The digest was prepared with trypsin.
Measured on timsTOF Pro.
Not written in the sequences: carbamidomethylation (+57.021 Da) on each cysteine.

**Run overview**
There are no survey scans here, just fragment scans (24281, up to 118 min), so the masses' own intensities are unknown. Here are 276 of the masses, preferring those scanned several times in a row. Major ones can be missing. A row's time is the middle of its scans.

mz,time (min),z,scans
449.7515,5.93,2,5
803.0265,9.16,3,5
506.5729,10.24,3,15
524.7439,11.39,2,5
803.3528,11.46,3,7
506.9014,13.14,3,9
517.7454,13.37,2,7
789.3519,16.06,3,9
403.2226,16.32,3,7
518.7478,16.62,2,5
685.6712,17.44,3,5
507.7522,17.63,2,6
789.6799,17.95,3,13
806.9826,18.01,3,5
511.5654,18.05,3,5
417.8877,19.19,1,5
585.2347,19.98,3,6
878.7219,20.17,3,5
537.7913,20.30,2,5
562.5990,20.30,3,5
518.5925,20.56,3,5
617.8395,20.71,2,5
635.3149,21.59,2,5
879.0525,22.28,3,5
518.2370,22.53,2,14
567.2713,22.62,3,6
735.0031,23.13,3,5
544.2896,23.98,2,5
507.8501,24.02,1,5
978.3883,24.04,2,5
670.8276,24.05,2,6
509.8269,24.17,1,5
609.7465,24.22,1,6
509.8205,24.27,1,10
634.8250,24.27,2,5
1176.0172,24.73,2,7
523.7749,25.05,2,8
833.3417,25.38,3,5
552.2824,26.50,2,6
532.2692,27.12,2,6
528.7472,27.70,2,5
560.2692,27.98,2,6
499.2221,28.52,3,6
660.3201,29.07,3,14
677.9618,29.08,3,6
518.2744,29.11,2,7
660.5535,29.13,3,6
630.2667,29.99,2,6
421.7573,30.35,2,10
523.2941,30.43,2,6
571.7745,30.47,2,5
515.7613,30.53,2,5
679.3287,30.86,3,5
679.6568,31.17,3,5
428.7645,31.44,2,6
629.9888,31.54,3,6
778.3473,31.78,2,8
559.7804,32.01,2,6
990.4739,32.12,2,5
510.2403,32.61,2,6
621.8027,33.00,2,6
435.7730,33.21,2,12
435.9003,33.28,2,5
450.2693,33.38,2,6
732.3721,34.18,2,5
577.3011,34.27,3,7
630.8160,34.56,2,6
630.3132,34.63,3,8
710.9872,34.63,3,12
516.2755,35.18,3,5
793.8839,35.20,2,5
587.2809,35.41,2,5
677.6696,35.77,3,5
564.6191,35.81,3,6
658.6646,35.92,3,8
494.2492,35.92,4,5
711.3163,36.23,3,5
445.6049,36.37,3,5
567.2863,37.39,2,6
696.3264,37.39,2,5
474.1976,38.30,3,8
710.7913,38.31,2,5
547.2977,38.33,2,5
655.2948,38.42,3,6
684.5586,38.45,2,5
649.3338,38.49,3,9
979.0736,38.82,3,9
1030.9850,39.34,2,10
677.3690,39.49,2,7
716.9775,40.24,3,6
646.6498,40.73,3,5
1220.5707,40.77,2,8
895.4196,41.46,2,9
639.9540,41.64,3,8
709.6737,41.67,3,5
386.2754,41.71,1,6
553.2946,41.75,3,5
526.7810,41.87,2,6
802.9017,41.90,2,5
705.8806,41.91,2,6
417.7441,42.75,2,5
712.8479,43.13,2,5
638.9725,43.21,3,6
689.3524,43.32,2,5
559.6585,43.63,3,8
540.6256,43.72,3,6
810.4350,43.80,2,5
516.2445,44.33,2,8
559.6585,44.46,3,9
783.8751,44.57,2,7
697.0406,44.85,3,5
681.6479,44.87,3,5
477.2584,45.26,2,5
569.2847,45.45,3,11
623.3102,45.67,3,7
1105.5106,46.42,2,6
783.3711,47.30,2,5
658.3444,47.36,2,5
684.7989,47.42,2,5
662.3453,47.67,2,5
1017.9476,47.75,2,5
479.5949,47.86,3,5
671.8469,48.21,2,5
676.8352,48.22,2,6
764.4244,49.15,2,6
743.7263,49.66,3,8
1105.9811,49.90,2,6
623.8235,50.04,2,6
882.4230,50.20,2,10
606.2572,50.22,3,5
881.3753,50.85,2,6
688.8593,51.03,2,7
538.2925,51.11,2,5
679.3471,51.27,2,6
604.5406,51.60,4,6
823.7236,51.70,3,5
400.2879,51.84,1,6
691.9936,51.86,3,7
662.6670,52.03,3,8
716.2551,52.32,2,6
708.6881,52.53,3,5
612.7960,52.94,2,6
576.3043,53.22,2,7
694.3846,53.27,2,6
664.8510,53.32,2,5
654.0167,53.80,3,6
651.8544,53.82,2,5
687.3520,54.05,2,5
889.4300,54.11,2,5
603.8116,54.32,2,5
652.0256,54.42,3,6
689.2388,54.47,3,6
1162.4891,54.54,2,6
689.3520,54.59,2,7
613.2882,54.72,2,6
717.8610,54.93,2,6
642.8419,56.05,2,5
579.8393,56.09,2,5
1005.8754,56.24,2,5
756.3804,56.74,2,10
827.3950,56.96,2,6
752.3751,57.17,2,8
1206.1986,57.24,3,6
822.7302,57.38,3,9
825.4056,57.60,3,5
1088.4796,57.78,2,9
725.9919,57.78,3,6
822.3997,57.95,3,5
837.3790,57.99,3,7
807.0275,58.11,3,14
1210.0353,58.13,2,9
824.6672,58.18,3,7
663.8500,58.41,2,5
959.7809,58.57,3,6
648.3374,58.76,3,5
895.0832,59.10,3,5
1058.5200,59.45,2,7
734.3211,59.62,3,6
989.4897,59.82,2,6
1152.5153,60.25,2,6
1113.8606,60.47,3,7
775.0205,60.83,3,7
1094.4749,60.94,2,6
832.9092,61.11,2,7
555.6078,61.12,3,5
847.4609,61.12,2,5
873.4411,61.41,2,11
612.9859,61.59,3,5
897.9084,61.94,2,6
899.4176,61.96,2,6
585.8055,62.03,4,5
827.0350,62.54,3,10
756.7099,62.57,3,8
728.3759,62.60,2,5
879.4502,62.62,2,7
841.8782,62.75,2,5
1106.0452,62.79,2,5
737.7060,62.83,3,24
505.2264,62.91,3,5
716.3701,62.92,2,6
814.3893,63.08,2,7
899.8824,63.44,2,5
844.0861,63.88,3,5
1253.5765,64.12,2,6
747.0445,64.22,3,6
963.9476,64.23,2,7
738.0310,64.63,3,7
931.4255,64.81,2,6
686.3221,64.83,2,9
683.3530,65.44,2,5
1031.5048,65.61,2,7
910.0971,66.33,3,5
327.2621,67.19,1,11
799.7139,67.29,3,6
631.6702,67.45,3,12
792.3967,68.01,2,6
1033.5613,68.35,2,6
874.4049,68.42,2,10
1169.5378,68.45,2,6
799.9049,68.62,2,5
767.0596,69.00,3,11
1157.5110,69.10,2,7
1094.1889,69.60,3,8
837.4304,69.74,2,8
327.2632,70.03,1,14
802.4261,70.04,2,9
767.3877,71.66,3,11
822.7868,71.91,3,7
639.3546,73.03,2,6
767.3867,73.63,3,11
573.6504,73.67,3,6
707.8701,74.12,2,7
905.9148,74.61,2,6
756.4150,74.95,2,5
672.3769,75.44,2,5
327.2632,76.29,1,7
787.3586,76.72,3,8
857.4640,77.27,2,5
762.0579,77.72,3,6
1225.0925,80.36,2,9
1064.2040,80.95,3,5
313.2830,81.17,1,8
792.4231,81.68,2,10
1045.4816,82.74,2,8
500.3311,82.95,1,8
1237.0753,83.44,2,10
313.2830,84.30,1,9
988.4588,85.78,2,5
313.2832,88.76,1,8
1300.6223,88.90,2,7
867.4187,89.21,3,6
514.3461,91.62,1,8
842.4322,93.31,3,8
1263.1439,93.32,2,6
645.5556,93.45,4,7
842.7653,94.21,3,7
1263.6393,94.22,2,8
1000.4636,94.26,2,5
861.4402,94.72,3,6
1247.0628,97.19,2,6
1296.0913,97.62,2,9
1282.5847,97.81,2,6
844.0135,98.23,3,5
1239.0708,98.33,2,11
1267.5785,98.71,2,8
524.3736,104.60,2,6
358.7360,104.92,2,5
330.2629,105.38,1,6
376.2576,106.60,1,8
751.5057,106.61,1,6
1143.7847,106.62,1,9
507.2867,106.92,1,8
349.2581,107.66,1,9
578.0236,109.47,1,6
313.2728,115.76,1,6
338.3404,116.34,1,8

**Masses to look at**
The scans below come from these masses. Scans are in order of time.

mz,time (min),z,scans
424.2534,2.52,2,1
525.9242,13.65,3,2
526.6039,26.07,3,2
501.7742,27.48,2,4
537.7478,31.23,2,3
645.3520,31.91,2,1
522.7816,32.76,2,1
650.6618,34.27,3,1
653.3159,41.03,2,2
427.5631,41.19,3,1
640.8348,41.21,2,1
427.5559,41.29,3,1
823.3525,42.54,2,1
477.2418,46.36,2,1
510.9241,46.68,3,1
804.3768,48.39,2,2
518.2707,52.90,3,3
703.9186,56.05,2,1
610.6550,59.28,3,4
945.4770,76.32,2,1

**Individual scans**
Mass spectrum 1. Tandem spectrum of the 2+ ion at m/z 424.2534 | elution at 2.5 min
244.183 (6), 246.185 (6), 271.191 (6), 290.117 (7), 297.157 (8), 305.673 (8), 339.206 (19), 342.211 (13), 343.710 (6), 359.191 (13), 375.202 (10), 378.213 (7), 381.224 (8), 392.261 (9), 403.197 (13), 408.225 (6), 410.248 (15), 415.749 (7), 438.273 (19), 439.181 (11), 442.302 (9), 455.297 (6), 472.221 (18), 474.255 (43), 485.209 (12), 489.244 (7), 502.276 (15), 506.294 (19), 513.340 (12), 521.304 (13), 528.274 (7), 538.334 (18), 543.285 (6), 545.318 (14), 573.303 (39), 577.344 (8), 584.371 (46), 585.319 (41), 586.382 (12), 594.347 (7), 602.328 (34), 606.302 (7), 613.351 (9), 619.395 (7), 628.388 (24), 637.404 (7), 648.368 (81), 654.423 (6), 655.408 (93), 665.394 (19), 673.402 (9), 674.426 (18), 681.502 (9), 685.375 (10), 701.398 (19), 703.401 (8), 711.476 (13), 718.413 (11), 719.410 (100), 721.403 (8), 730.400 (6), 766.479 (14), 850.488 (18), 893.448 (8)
Possible identities:
- KAAAM[+15.9949]LVK | confident
Annotation: 246.185 y2+; 290.117 internal-AAM[+15.9949]; 342.211 b4+; 403.197 internal-AAM[+15.9949]L; 415.749 precursor-NH3++; 442.302 y4-CH4SO+; 472.221 b5-NH3+; 489.244 b5+; 506.294 y4+; 538.334 b6-CH4SO+; 577.344 y5+; 584.371 y6-CH4SO+; 602.328 b6+; 648.368 y6+; 655.408 y7-CH4SO+; 673.402 a7+; 701.398 b7+; 719.410 y7+

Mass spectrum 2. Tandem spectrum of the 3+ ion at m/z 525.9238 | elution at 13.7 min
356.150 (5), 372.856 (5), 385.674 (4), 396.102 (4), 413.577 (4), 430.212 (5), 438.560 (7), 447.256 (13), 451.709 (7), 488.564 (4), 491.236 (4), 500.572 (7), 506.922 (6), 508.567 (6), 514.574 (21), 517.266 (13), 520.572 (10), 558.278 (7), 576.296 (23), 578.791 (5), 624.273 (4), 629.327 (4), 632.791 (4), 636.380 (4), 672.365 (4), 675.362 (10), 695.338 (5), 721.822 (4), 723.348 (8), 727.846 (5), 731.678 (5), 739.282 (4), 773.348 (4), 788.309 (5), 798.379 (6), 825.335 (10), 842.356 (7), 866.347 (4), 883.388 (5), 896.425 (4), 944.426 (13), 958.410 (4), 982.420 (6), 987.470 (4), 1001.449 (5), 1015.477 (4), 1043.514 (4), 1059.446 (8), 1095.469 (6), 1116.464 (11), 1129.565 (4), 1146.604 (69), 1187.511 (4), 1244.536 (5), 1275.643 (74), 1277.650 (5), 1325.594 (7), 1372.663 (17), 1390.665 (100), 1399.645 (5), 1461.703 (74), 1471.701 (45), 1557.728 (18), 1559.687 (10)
Possible identities:
- NADEIRDSVEDGKK | confident
Annotation: 430.212 y8-H2O++; 447.256 y4+; 517.266 y9++; 558.278 y5-H2O+; 576.296 y5+; 629.327 y11-H2O++; 675.362 y6+; 883.388 b8-H2O+; 1129.565 y10-NH3+; 1146.604 y10+; 1244.536 b11+; 1275.643 y11+; 1372.663 y12-H2O+; 1390.665 y12+; 1461.703 y13+

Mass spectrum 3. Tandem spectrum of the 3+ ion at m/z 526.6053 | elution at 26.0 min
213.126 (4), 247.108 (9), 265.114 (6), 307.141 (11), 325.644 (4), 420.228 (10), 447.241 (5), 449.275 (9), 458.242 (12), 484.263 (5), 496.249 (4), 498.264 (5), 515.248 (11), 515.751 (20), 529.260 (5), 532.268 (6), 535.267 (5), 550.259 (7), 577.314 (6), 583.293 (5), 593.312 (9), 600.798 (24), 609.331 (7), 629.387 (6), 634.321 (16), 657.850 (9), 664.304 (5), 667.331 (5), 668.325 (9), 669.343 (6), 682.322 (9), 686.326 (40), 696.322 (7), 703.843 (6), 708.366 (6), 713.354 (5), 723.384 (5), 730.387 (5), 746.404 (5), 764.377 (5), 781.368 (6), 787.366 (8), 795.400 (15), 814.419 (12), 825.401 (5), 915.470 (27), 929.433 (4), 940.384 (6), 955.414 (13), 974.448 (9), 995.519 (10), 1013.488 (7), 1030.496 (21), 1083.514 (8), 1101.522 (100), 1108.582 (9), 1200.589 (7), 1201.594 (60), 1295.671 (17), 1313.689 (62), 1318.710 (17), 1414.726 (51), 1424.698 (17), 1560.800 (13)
Possible identities:
- YTLVADTKHEICK | confident
Annotation: 247.108 b2-H2O+; 265.114 b2+; 307.141 y2+; 420.228 y3+; 458.242 y7++; 496.249 internal-TKHE; 515.751 y8++; 600.798 y10++; 668.325 y5-H2O+; 686.326 y5+; 764.377 b7+; 814.419 y6+; 915.470 y7+; 1013.488 y8-NH3+; 1030.496 y8+; 1083.514 y9-H2O+; 1101.522 y9+; 1200.589 y10+; 1295.671 y11-H2O+; 1313.689 y11+; 1414.726 y12+

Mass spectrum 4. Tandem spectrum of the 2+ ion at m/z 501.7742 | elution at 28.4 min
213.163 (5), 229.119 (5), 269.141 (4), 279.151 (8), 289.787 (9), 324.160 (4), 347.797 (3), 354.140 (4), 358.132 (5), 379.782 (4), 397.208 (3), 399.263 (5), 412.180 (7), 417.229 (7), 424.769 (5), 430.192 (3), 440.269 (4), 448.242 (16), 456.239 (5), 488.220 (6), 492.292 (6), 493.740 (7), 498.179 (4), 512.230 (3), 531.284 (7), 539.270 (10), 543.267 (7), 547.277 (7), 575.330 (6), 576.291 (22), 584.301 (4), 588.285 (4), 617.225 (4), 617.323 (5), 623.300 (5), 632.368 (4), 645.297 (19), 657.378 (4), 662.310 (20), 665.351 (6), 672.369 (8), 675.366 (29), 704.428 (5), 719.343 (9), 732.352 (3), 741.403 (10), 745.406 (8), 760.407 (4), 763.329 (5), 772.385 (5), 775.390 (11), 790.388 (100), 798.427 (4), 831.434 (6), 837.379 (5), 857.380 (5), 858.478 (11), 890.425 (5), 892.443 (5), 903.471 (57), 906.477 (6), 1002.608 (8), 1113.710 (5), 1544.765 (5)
Possible identities:
- VLDVQSVDK | confident
Annotation: 213.163 b2+; 430.192 internal-DVQS; 448.242 y4+; 456.239 internal-LDVQ; 576.291 y5+; 675.366 y6+; 741.403 b7+; 772.385 y7-H2O+; 790.388 y7+; 903.471 y8+

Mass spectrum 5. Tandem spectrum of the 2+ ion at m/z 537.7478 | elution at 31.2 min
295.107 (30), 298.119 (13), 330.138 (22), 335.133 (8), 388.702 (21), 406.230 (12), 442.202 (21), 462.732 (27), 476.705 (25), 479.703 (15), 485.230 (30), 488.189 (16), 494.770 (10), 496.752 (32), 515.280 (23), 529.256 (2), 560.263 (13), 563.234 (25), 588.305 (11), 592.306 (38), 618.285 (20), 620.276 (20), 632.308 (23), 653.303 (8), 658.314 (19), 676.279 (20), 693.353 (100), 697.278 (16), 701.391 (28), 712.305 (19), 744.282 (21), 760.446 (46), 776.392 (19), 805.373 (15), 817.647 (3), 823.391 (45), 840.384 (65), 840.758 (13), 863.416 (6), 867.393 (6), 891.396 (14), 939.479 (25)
Possible identities:
- SFM[+15.9949]TWATSK | confident
Annotation: 406.230 y4+; 485.230 y8-H2O++; 592.306 y5+; 693.353 y6+; 776.392 y7-CH4SO+; 840.384 y7+

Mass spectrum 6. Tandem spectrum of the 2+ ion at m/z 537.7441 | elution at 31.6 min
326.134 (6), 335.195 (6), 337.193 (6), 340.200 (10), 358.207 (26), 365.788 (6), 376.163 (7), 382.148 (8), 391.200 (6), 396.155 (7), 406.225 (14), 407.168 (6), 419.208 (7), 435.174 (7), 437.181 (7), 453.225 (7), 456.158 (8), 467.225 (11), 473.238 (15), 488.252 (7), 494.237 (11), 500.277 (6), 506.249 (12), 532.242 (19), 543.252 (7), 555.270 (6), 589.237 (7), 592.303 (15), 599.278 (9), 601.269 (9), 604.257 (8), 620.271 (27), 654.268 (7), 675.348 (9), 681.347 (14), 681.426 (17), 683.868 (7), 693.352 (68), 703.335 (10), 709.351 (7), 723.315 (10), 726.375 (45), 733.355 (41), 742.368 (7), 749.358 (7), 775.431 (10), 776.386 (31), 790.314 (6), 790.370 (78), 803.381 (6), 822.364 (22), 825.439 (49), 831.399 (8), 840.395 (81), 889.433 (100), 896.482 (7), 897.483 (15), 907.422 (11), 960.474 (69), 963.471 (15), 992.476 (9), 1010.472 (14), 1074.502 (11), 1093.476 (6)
Same precursor as scan 5 and at about the same time. The peaks in common include that scan's y4+, y5+, y6+ and y7+.
Possible identities:
- SFM[+15.9949]TWATSK | confident
Annotation: 335.195 y3+; 382.148 b3+; 406.225 y4+; 494.237 y8++; 592.303 y5+; 675.348 y6-H2O+; 693.352 y6+; 840.395 y7+; 1074.502 precursor+

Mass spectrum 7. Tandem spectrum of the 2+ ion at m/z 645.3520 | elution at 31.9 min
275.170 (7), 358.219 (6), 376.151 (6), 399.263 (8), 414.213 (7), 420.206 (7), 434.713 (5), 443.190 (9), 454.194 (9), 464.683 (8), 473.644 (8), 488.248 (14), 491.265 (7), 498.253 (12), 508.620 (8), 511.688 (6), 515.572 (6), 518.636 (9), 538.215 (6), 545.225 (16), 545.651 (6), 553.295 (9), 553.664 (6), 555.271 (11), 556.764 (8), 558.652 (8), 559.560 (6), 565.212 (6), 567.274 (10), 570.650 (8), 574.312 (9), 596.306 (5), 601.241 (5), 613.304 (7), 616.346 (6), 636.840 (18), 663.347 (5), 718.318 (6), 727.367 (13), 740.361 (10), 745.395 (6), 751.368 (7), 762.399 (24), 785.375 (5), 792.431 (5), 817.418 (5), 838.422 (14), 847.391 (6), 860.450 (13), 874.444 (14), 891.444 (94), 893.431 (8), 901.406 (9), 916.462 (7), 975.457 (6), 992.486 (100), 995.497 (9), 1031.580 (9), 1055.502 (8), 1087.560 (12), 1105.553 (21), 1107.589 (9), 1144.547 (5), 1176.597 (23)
Possible identities: no peptide assigned

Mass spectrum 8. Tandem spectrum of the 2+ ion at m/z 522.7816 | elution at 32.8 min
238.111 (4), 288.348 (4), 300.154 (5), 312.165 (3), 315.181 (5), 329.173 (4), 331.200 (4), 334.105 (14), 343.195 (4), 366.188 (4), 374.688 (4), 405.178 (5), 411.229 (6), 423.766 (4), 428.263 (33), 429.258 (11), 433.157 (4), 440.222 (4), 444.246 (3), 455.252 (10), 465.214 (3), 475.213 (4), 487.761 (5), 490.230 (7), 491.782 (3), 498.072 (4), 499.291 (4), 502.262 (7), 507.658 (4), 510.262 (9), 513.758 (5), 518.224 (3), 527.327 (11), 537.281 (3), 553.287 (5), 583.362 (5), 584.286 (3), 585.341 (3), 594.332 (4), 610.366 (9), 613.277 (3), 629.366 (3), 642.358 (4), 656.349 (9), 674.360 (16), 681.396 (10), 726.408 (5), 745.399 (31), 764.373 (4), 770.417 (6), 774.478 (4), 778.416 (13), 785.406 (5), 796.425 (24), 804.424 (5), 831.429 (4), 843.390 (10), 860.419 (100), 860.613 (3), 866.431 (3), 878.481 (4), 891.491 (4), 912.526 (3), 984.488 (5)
Possible identities:
- AIDAM[+15.9949]VPVGR | confident
Annotation: 300.154 b3+; 329.173 y6-NH3++; 334.105 internal-DAM[+15.9949]; 411.229 y4-NH3+; 428.263 y4+; 490.230 a5+; 518.224 b5+; 527.327 y5+; 610.366 y6-CH4SO+; 674.360 y6+; 681.396 y7-CH4SO+; 745.399 y7+; 796.425 y8-CH4SO+; 843.390 y8-NH3+; 860.419 y8+

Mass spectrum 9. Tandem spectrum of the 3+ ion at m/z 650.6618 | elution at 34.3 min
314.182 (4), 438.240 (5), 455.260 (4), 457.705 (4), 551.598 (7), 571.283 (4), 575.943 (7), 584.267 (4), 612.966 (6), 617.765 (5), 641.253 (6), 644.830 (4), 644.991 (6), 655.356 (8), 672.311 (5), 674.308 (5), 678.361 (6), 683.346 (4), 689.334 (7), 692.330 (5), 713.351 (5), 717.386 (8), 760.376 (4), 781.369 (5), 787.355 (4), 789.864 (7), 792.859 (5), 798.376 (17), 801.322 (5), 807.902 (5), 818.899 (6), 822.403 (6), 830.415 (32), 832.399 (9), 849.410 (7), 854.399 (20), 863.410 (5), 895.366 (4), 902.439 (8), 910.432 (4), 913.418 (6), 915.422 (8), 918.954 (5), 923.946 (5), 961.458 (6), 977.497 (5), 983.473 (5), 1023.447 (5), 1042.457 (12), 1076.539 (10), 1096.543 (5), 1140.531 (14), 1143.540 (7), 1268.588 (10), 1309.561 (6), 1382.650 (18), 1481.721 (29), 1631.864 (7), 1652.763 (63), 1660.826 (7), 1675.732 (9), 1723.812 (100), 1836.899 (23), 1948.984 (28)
Possible identities:
- LLAGNVNQVQGN[+0.9840]GRM[+15.9949]YAK | leaning
Annotation: 551.598 y15+++; 612.966 y17+++; 644.991 precursor-NH3+++; 789.864 y14-NH3++; 798.376 y14++; 902.439 b17++; 910.432 y17-NH3++; 913.418 y8+; 918.954 y17++; 1076.539 y10-CH4SO+; 1140.531 y10+; 1268.588 y11+; 1382.650 y12+; 1481.721 y13+; 1652.763 y15+; 1723.812 y16+; 1836.899 y17+

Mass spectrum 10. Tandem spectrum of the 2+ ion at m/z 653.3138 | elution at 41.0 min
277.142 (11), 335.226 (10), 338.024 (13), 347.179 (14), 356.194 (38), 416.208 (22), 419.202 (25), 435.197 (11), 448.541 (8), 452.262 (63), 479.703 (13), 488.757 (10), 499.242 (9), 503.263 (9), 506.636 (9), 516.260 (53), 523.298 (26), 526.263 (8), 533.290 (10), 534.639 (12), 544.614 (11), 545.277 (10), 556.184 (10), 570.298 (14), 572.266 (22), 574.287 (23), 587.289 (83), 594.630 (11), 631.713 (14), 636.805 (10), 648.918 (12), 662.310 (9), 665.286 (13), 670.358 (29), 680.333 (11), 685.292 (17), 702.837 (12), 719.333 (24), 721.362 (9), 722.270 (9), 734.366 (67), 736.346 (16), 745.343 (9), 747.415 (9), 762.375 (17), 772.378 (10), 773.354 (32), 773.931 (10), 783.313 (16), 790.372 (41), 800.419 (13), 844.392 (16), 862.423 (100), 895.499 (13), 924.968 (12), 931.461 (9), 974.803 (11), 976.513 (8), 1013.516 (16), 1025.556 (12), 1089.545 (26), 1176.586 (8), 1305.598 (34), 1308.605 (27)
Possible identities:
- SEGGLQFAPPM[+15.9949]R | confident
Annotation: 356.194 internal-GGLQ; 419.202 y3+; 452.262 y4-CH4SO+; 516.260 y4+; 523.298 y5-CH4SO+; 545.277 y10++; 572.266 b6+; 587.289 y5+; 719.333 b7+; 734.366 y6+; 762.375 a8+; 773.354 b8-NH3+; 790.372 b8+; 862.423 y7+; 1025.556 y10-CH4SO+; 1089.545 y10+

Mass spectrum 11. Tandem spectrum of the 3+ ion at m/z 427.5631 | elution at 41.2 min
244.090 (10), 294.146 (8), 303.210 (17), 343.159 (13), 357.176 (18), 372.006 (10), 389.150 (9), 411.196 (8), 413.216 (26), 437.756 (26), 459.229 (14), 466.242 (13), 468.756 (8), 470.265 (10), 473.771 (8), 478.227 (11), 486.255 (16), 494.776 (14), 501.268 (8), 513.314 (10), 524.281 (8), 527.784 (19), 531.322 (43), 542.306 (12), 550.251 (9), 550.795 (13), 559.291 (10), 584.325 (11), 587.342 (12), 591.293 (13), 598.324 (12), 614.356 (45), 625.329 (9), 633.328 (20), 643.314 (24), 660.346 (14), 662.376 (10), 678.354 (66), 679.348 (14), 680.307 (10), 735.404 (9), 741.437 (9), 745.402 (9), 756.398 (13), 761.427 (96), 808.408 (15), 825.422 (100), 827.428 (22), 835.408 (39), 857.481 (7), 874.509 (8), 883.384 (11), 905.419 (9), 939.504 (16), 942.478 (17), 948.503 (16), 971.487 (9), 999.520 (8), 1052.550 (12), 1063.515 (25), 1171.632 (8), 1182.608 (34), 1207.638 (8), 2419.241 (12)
Possible identities:
- VENIFM[+15.9949]LDRK | confident
Annotation: 303.210 y2+; 343.159 b3+; 357.176 internal-ENI; 413.216 y6++; 513.314 y4-H2O+; 531.322 y4+; 591.293 y9++; 614.356 y5-CH4SO+; 660.346 y5-H2O+; 678.354 y5+; 761.427 y6-CH4SO+; 825.422 y6+; 874.509 y7-CH4SO+; 1052.550 y8+

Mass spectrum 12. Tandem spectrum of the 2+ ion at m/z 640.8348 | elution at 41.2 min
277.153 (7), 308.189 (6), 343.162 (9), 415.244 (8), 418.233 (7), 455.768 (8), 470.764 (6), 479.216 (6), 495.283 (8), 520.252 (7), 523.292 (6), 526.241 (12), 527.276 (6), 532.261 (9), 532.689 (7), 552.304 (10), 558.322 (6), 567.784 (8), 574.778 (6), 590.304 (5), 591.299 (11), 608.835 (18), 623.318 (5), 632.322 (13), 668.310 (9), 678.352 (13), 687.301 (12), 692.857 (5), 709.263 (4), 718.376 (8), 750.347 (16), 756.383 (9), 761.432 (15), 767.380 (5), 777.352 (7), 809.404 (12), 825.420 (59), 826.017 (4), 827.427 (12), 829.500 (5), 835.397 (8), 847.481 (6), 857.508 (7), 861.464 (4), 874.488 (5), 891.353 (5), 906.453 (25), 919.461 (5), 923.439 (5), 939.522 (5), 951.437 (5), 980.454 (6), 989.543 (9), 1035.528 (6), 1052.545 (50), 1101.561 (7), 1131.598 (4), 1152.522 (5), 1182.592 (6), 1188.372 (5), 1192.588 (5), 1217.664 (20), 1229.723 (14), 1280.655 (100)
Same neutral mass as scan 11, at another charge and at about the same time. Shared peaks include that scan's b3+, y5+, y6+, y8+ and y9++.
Possible identities:
- VENIFM[+15.9949]LDRK | confident
Annotation: 343.162 b3+; 418.233 y3+; 567.784 b9++; 591.299 y9++; 608.835 precursor-CH4SO++; 632.322 precursor-NH3++; 678.352 y5+; 750.347 b6+; 825.420 y6+; 1035.528 y8-NH3+; 1052.545 y8+; 1280.655 precursor+

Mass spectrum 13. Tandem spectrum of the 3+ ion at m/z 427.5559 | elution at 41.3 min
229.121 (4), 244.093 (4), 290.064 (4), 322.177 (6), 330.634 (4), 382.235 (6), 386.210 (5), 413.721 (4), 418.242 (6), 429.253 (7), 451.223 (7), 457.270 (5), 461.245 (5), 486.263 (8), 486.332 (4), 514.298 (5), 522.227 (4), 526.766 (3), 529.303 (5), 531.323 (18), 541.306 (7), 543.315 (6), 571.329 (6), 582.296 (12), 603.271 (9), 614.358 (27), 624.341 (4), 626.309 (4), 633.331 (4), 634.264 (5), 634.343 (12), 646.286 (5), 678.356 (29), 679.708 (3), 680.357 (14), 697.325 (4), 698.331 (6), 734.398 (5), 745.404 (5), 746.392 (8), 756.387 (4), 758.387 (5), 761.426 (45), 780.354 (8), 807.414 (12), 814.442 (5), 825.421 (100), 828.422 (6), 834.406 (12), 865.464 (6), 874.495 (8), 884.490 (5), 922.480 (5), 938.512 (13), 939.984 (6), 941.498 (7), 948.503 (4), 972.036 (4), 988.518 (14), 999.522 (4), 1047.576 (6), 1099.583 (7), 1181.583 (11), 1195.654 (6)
Same neutral mass as scan 12, at another charge and at about the same time. Recurring here: scan 12's y3+, y5+ and y6+.
Possible identities:
- VENIFM[+15.9949]LDRK | confident
Annotation: 229.121 b2+; 418.242 y3+; 461.245 y7-NH3++; 514.298 y4-NH3+; 531.323 y4+; 582.296 y9-H2O++; 614.358 y5-CH4SO+; 678.356 y5+; 761.426 y6-CH4SO+; 807.414 y6-H2O+; 825.421 y6+; 938.512 y7+; 1181.583 y9+

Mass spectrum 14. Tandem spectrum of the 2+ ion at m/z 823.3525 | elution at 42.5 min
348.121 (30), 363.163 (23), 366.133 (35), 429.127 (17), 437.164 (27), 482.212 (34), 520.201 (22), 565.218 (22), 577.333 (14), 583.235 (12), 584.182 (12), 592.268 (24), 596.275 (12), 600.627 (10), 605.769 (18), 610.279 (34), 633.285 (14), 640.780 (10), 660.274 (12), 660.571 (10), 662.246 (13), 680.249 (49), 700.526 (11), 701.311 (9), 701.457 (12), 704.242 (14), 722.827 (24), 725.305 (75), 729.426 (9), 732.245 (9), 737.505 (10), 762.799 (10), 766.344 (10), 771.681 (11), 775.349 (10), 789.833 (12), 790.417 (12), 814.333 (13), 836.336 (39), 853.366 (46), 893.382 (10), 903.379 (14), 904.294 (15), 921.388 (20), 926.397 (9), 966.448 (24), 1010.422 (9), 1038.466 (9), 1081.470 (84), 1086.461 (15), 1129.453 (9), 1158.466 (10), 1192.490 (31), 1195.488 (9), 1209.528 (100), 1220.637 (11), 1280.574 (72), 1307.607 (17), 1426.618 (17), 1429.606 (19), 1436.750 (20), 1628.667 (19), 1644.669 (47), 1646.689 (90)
Possible identities:
- DSYAQDLQDQYGDK | confident
Annotation: 348.121 b3-H2O+; 363.163 internal-YAQ; 366.133 b3+; 437.164 b4+; 565.218 b5+; 592.268 y5-H2O+; 610.279 y5+; 640.780 y11++; 662.246 b6-H2O+; 680.249 b6+; 725.305 y6+; 814.333 precursor-H2O++; 836.336 y7-NH3+; 853.366 y7+; 903.379 b8-H2O+; 921.388 b8+; 966.448 y8+; 1081.470 y9+; 1192.490 y10-NH3+; 1209.528 y10+; 1280.574 y11+; 1426.618 y12-NH3+

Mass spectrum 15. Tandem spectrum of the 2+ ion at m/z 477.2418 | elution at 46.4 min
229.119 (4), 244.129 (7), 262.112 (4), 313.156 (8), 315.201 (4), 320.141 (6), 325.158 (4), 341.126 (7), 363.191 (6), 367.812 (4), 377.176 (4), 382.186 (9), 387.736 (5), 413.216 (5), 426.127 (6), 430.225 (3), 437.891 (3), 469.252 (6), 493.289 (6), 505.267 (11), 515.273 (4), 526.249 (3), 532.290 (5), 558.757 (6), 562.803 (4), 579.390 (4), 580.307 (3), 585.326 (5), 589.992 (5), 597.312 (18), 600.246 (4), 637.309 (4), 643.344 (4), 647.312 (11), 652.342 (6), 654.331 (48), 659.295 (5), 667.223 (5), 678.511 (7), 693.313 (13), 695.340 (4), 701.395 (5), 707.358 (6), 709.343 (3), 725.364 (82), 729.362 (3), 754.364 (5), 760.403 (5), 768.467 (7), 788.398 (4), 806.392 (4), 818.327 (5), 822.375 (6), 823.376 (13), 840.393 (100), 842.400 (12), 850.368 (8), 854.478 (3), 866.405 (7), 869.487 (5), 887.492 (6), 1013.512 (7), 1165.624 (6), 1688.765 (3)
Possible identities:
- LDAGQRFF | confident
Annotation: 229.119 b2+; 313.156 y2+; 363.191 y6++; 469.252 y3+; 597.312 y4+; 637.309 y5-NH3+; 654.331 y5+; 725.364 y6+; 760.403 a7+; 788.398 b7+; 822.375 y7-H2O+; 823.376 y7-NH3+; 840.393 y7+

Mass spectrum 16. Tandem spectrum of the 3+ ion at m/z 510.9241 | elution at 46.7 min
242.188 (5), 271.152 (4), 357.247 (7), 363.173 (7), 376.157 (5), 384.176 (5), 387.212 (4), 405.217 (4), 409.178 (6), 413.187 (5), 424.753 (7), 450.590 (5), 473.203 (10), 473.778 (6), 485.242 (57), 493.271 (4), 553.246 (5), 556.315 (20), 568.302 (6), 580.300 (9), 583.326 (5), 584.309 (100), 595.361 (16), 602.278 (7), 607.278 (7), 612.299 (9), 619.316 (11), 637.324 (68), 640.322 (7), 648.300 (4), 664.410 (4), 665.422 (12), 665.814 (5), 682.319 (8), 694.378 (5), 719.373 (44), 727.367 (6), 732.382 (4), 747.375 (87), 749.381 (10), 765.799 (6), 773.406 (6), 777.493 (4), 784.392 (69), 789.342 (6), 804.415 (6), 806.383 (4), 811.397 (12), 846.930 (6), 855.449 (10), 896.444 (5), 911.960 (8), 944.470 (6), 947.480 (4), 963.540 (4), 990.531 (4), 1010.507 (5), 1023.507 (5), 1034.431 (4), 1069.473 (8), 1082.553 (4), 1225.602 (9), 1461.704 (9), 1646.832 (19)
Possible identities:
- NRVDVYFGSAQFK | confident
Annotation: 271.152 b2+; 485.242 b4+; 493.271 y4+; 556.315 a5+; 580.300 y5+; 584.309 b5+; 619.316 y6-H2O+; 637.324 y6+; 719.373 a6+; 747.375 b6+; 784.392 y7+

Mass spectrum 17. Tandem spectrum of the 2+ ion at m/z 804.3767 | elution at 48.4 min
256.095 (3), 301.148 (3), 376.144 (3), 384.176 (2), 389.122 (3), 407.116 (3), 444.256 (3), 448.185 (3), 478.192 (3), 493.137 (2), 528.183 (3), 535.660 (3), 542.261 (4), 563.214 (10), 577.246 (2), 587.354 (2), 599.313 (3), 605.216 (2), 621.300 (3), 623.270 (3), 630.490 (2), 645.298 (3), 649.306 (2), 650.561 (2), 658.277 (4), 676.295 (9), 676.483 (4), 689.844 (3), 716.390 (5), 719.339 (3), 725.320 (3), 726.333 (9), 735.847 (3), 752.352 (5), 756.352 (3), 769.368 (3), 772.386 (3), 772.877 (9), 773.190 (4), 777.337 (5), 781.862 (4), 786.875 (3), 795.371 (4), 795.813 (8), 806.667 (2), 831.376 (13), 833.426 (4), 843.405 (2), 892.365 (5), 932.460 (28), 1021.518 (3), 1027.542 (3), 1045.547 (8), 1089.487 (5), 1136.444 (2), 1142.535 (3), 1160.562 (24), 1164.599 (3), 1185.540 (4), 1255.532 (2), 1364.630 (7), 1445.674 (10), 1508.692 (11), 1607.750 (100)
Possible identities:
- VGSGM[+15.9949]DITDEDIIAR | confident
Annotation: 301.148 b4+; 448.185 b5+; 563.214 b6+; 587.354 y5+; 645.298 y11-H2O++; 658.277 b7-H2O+; 676.295 b7+; 716.390 y6+; 726.333 y13++; 777.337 b8+; 795.371 precursor-H2O++; 892.365 b9+; 932.460 y8+; 1027.542 y9-H2O+; 1045.547 y9+; 1136.444 b11+; 1160.562 y10+; 1364.630 y12+; 1508.692 y14+; 1607.750 precursor+

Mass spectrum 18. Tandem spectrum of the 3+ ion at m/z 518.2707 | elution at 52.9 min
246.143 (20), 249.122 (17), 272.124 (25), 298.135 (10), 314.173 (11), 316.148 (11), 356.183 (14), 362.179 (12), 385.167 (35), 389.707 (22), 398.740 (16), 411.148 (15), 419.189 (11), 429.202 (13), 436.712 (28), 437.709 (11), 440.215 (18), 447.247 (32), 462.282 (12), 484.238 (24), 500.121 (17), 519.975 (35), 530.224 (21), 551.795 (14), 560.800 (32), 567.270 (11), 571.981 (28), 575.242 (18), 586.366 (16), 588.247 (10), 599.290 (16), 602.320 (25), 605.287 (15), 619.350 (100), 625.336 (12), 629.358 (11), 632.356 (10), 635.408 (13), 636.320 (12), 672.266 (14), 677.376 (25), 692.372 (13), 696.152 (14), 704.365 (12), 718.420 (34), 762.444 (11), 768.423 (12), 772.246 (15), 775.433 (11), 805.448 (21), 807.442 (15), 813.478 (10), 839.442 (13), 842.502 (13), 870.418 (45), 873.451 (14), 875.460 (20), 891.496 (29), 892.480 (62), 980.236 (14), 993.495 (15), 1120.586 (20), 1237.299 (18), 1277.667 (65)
Possible identities:
- EFGVDLSSVTGTGRK | fairly confident
Annotation: 249.122 a2+; 272.124 internal-GVD; 316.148 internal-DLS; 419.189 internal-FGVD; 530.224 b5-H2O+; 551.795 y11-H2O++; 560.800 y11++; 602.320 y6-NH3+; 619.350 y6+; 718.420 y7+; 805.448 y8+; 875.460 y9-NH3+; 892.480 y9+; 1120.586 y11+

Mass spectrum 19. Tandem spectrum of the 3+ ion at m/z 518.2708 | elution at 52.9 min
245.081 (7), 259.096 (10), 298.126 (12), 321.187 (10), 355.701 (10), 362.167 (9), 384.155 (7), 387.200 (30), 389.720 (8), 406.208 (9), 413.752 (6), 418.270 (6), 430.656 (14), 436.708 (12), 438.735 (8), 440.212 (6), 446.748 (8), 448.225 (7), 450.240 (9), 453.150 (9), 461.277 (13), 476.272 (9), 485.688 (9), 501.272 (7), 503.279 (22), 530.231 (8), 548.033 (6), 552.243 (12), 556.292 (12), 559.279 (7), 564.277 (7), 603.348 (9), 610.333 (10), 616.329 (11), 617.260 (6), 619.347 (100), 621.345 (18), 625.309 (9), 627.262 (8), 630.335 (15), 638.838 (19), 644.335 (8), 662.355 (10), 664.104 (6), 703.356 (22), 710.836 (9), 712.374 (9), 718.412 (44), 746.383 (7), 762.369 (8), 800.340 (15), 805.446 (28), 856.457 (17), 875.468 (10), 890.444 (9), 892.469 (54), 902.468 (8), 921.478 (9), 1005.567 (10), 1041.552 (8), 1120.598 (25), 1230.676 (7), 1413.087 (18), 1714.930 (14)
Same precursor as scan 18 and at about the same time. Recurring here: scan 18's y6+, y7+, y8+, y9+ and y11+.
Possible identities:
- EFGVDLSSVTGTGRK | confident
Annotation: 446.748 y9++; 461.277 y4+; 501.272 y5-NH3+; 503.279 y10++; 530.231 b5-H2O+; 610.333 y12++; 619.347 y6+; 630.335 y13-NH3++; 638.838 y13++; 703.356 y14-H2O++; 712.374 y14++; 718.412 y7+; 805.446 y8+; 875.468 y9-NH3+; 892.469 y9+; 1005.567 y10+; 1120.598 y11+

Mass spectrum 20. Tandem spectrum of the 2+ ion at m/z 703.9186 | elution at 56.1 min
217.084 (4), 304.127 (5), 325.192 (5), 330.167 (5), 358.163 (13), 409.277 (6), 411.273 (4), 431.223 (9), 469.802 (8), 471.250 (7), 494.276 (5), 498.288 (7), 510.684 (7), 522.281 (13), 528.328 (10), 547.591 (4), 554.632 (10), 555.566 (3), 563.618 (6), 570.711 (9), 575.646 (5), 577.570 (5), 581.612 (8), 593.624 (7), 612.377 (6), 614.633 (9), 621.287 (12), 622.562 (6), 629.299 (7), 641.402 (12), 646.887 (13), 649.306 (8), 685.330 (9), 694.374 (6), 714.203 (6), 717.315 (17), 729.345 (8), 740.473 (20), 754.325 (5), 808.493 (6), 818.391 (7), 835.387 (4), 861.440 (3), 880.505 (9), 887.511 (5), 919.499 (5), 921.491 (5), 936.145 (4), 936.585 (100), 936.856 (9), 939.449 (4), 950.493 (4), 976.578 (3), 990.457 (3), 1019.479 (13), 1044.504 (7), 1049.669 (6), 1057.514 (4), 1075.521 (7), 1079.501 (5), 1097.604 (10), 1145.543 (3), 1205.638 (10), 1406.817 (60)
Possible identities:
- DEIIPVVIPQRK | confident
Annotation: 217.084 a2+; 330.167 a3+; 358.163 b3+; 471.250 b4+; 528.328 y4+; 641.402 y5+; 740.473 y6+; 936.585 y8+; 976.578 b9+; 1049.669 y9+

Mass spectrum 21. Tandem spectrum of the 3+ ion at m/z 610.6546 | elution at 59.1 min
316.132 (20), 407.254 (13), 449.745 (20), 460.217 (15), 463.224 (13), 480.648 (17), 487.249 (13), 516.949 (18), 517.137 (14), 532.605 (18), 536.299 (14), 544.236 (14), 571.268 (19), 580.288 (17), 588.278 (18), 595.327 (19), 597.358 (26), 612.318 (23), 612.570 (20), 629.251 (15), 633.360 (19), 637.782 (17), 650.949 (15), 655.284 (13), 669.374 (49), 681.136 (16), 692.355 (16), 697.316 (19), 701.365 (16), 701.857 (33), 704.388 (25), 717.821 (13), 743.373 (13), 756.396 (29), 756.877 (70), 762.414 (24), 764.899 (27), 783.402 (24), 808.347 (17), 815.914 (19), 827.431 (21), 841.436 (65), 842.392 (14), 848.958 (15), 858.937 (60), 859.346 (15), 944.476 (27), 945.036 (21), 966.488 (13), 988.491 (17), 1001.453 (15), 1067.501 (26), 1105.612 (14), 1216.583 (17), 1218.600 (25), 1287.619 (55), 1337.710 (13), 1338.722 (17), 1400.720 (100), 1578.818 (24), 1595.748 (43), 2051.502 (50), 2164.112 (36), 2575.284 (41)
Possible identities:
- LSTQLAEVM[+15.9949]HAPEFLK | confident
Annotation: 536.299 y4+; 633.360 y5+; 692.355 y12-NH3++; 704.388 y6+; 756.396 y13-NH3++; 764.899 y13++; 858.937 y15++; 988.491 y8+; 1216.583 y10+; 1287.619 y11+; 1400.720 y12+

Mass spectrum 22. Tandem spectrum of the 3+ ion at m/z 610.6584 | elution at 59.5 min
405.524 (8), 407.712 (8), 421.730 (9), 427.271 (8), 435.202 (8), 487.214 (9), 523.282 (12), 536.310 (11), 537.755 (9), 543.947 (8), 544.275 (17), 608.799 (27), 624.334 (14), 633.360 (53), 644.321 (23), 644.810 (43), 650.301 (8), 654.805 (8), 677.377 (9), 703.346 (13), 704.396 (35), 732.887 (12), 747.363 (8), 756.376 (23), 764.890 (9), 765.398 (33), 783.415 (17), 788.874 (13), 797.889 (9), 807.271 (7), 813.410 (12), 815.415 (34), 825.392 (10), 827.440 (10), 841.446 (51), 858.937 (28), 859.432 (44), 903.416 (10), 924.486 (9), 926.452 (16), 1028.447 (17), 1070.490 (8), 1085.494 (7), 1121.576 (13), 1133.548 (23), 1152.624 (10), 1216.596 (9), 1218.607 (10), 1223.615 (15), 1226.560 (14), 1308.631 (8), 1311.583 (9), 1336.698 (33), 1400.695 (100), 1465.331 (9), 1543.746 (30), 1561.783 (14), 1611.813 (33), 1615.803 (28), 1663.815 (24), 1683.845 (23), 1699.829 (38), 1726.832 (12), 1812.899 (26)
The same precursor as scan 21 and at about the same time. Shared peaks include scan 21's y4+, y5+, y6+, y10+, y13++ and y15++.
Possible identities:
- LSTQLAEVM[+15.9949]HAPEFLK | fairly confident
Annotation: 536.310 y4+; 543.947 y14+++; 544.275 y9++; 608.799 y10++; 633.360 y5+; 644.321 y11++; 703.346 b13-H2O++; 704.396 y6+; 756.376 y13-NH3++; 764.890 y13++; 783.415 y14-CH4SO++; 815.415 y14++; 841.446 y7+; 858.937 y15++; 859.432 y15++ isotope; 924.486 y8-CH4SO+; 1216.596 y10+; 1611.813 y14-H2O+; 1683.845 b15+; 1699.829 y15-NH3+

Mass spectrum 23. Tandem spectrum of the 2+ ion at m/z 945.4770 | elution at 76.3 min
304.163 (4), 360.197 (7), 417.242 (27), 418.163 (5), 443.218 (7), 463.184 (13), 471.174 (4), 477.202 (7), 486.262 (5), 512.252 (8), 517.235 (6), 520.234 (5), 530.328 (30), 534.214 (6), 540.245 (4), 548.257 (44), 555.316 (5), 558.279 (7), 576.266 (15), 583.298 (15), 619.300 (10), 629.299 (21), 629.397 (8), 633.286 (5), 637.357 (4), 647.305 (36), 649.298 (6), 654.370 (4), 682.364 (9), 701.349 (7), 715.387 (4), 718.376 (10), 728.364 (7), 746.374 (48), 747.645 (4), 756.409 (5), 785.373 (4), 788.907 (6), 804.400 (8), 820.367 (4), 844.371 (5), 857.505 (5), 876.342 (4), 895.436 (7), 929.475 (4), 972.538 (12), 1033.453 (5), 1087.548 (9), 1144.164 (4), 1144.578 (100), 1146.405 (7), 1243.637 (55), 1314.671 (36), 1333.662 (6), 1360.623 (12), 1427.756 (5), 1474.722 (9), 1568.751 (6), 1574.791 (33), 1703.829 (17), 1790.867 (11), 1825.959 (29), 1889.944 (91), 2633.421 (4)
Possible identities:
- VSEM[+15.9949]LAVGDDDLVILER | confident
Annotation: 304.163 y2+; 417.242 y3+; 463.184 b4+; 477.202 internal-SEM[+15.9949]L; 530.328 y4+; 576.266 b5+; 629.299 b6-H2O+; 629.397 y5+; 647.305 b6+; 718.376 a7+; 728.364 b7-H2O+; 746.374 b7+; 785.373 b8-H2O+; 857.505 y7+; 972.538 y8+; 1033.453 b10+; 1087.548 y9+; 1144.578 y10+; 1243.637 y11+; 1314.671 y12+; 1360.623 b13+; 1427.756 y13+; 1568.751 b15-H2O+; 1574.791 y14+; 1703.829 y15+; 1790.867 y16+; 1889.944 precursor+

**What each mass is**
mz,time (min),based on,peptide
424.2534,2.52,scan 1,KAAAM[+15.9949]LVK
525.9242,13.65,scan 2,NADEIRDSVEDGKK
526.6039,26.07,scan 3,YTLVADTKHEICK
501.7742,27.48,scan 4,VLDVQSVDK
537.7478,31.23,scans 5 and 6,SFM[+15.9949]TWATSK
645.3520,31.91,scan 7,unlabelled
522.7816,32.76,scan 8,AIDAM[+15.9949]VPVGR
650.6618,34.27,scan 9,LLAGNVNQVQGN[+0.9840]GRM[+15.9949]YAK (uncertain)
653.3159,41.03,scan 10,SEGGLQFAPPM[+15.9949]R
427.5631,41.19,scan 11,VENIFM[+15.9949]LDRK
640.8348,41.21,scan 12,VENIFM[+15.9949]LDRK
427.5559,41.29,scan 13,VENIFM[+15.9949]LDRK
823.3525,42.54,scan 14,DSYAQDLQDQYGDK
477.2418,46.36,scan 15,LDAGQRFF
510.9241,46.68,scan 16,NRVDVYFGSAQFK
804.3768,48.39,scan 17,VGSGM[+15.9949]DITDEDIIAR
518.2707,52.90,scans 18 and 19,EFGVDLSSVTGTGRK
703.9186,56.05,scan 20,DEIIPVVIPQRK
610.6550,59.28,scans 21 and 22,LSTQLAEVM[+15.9949]HAPEFLK
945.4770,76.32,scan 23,VSEM[+15.9949]LAVGDDDLVILER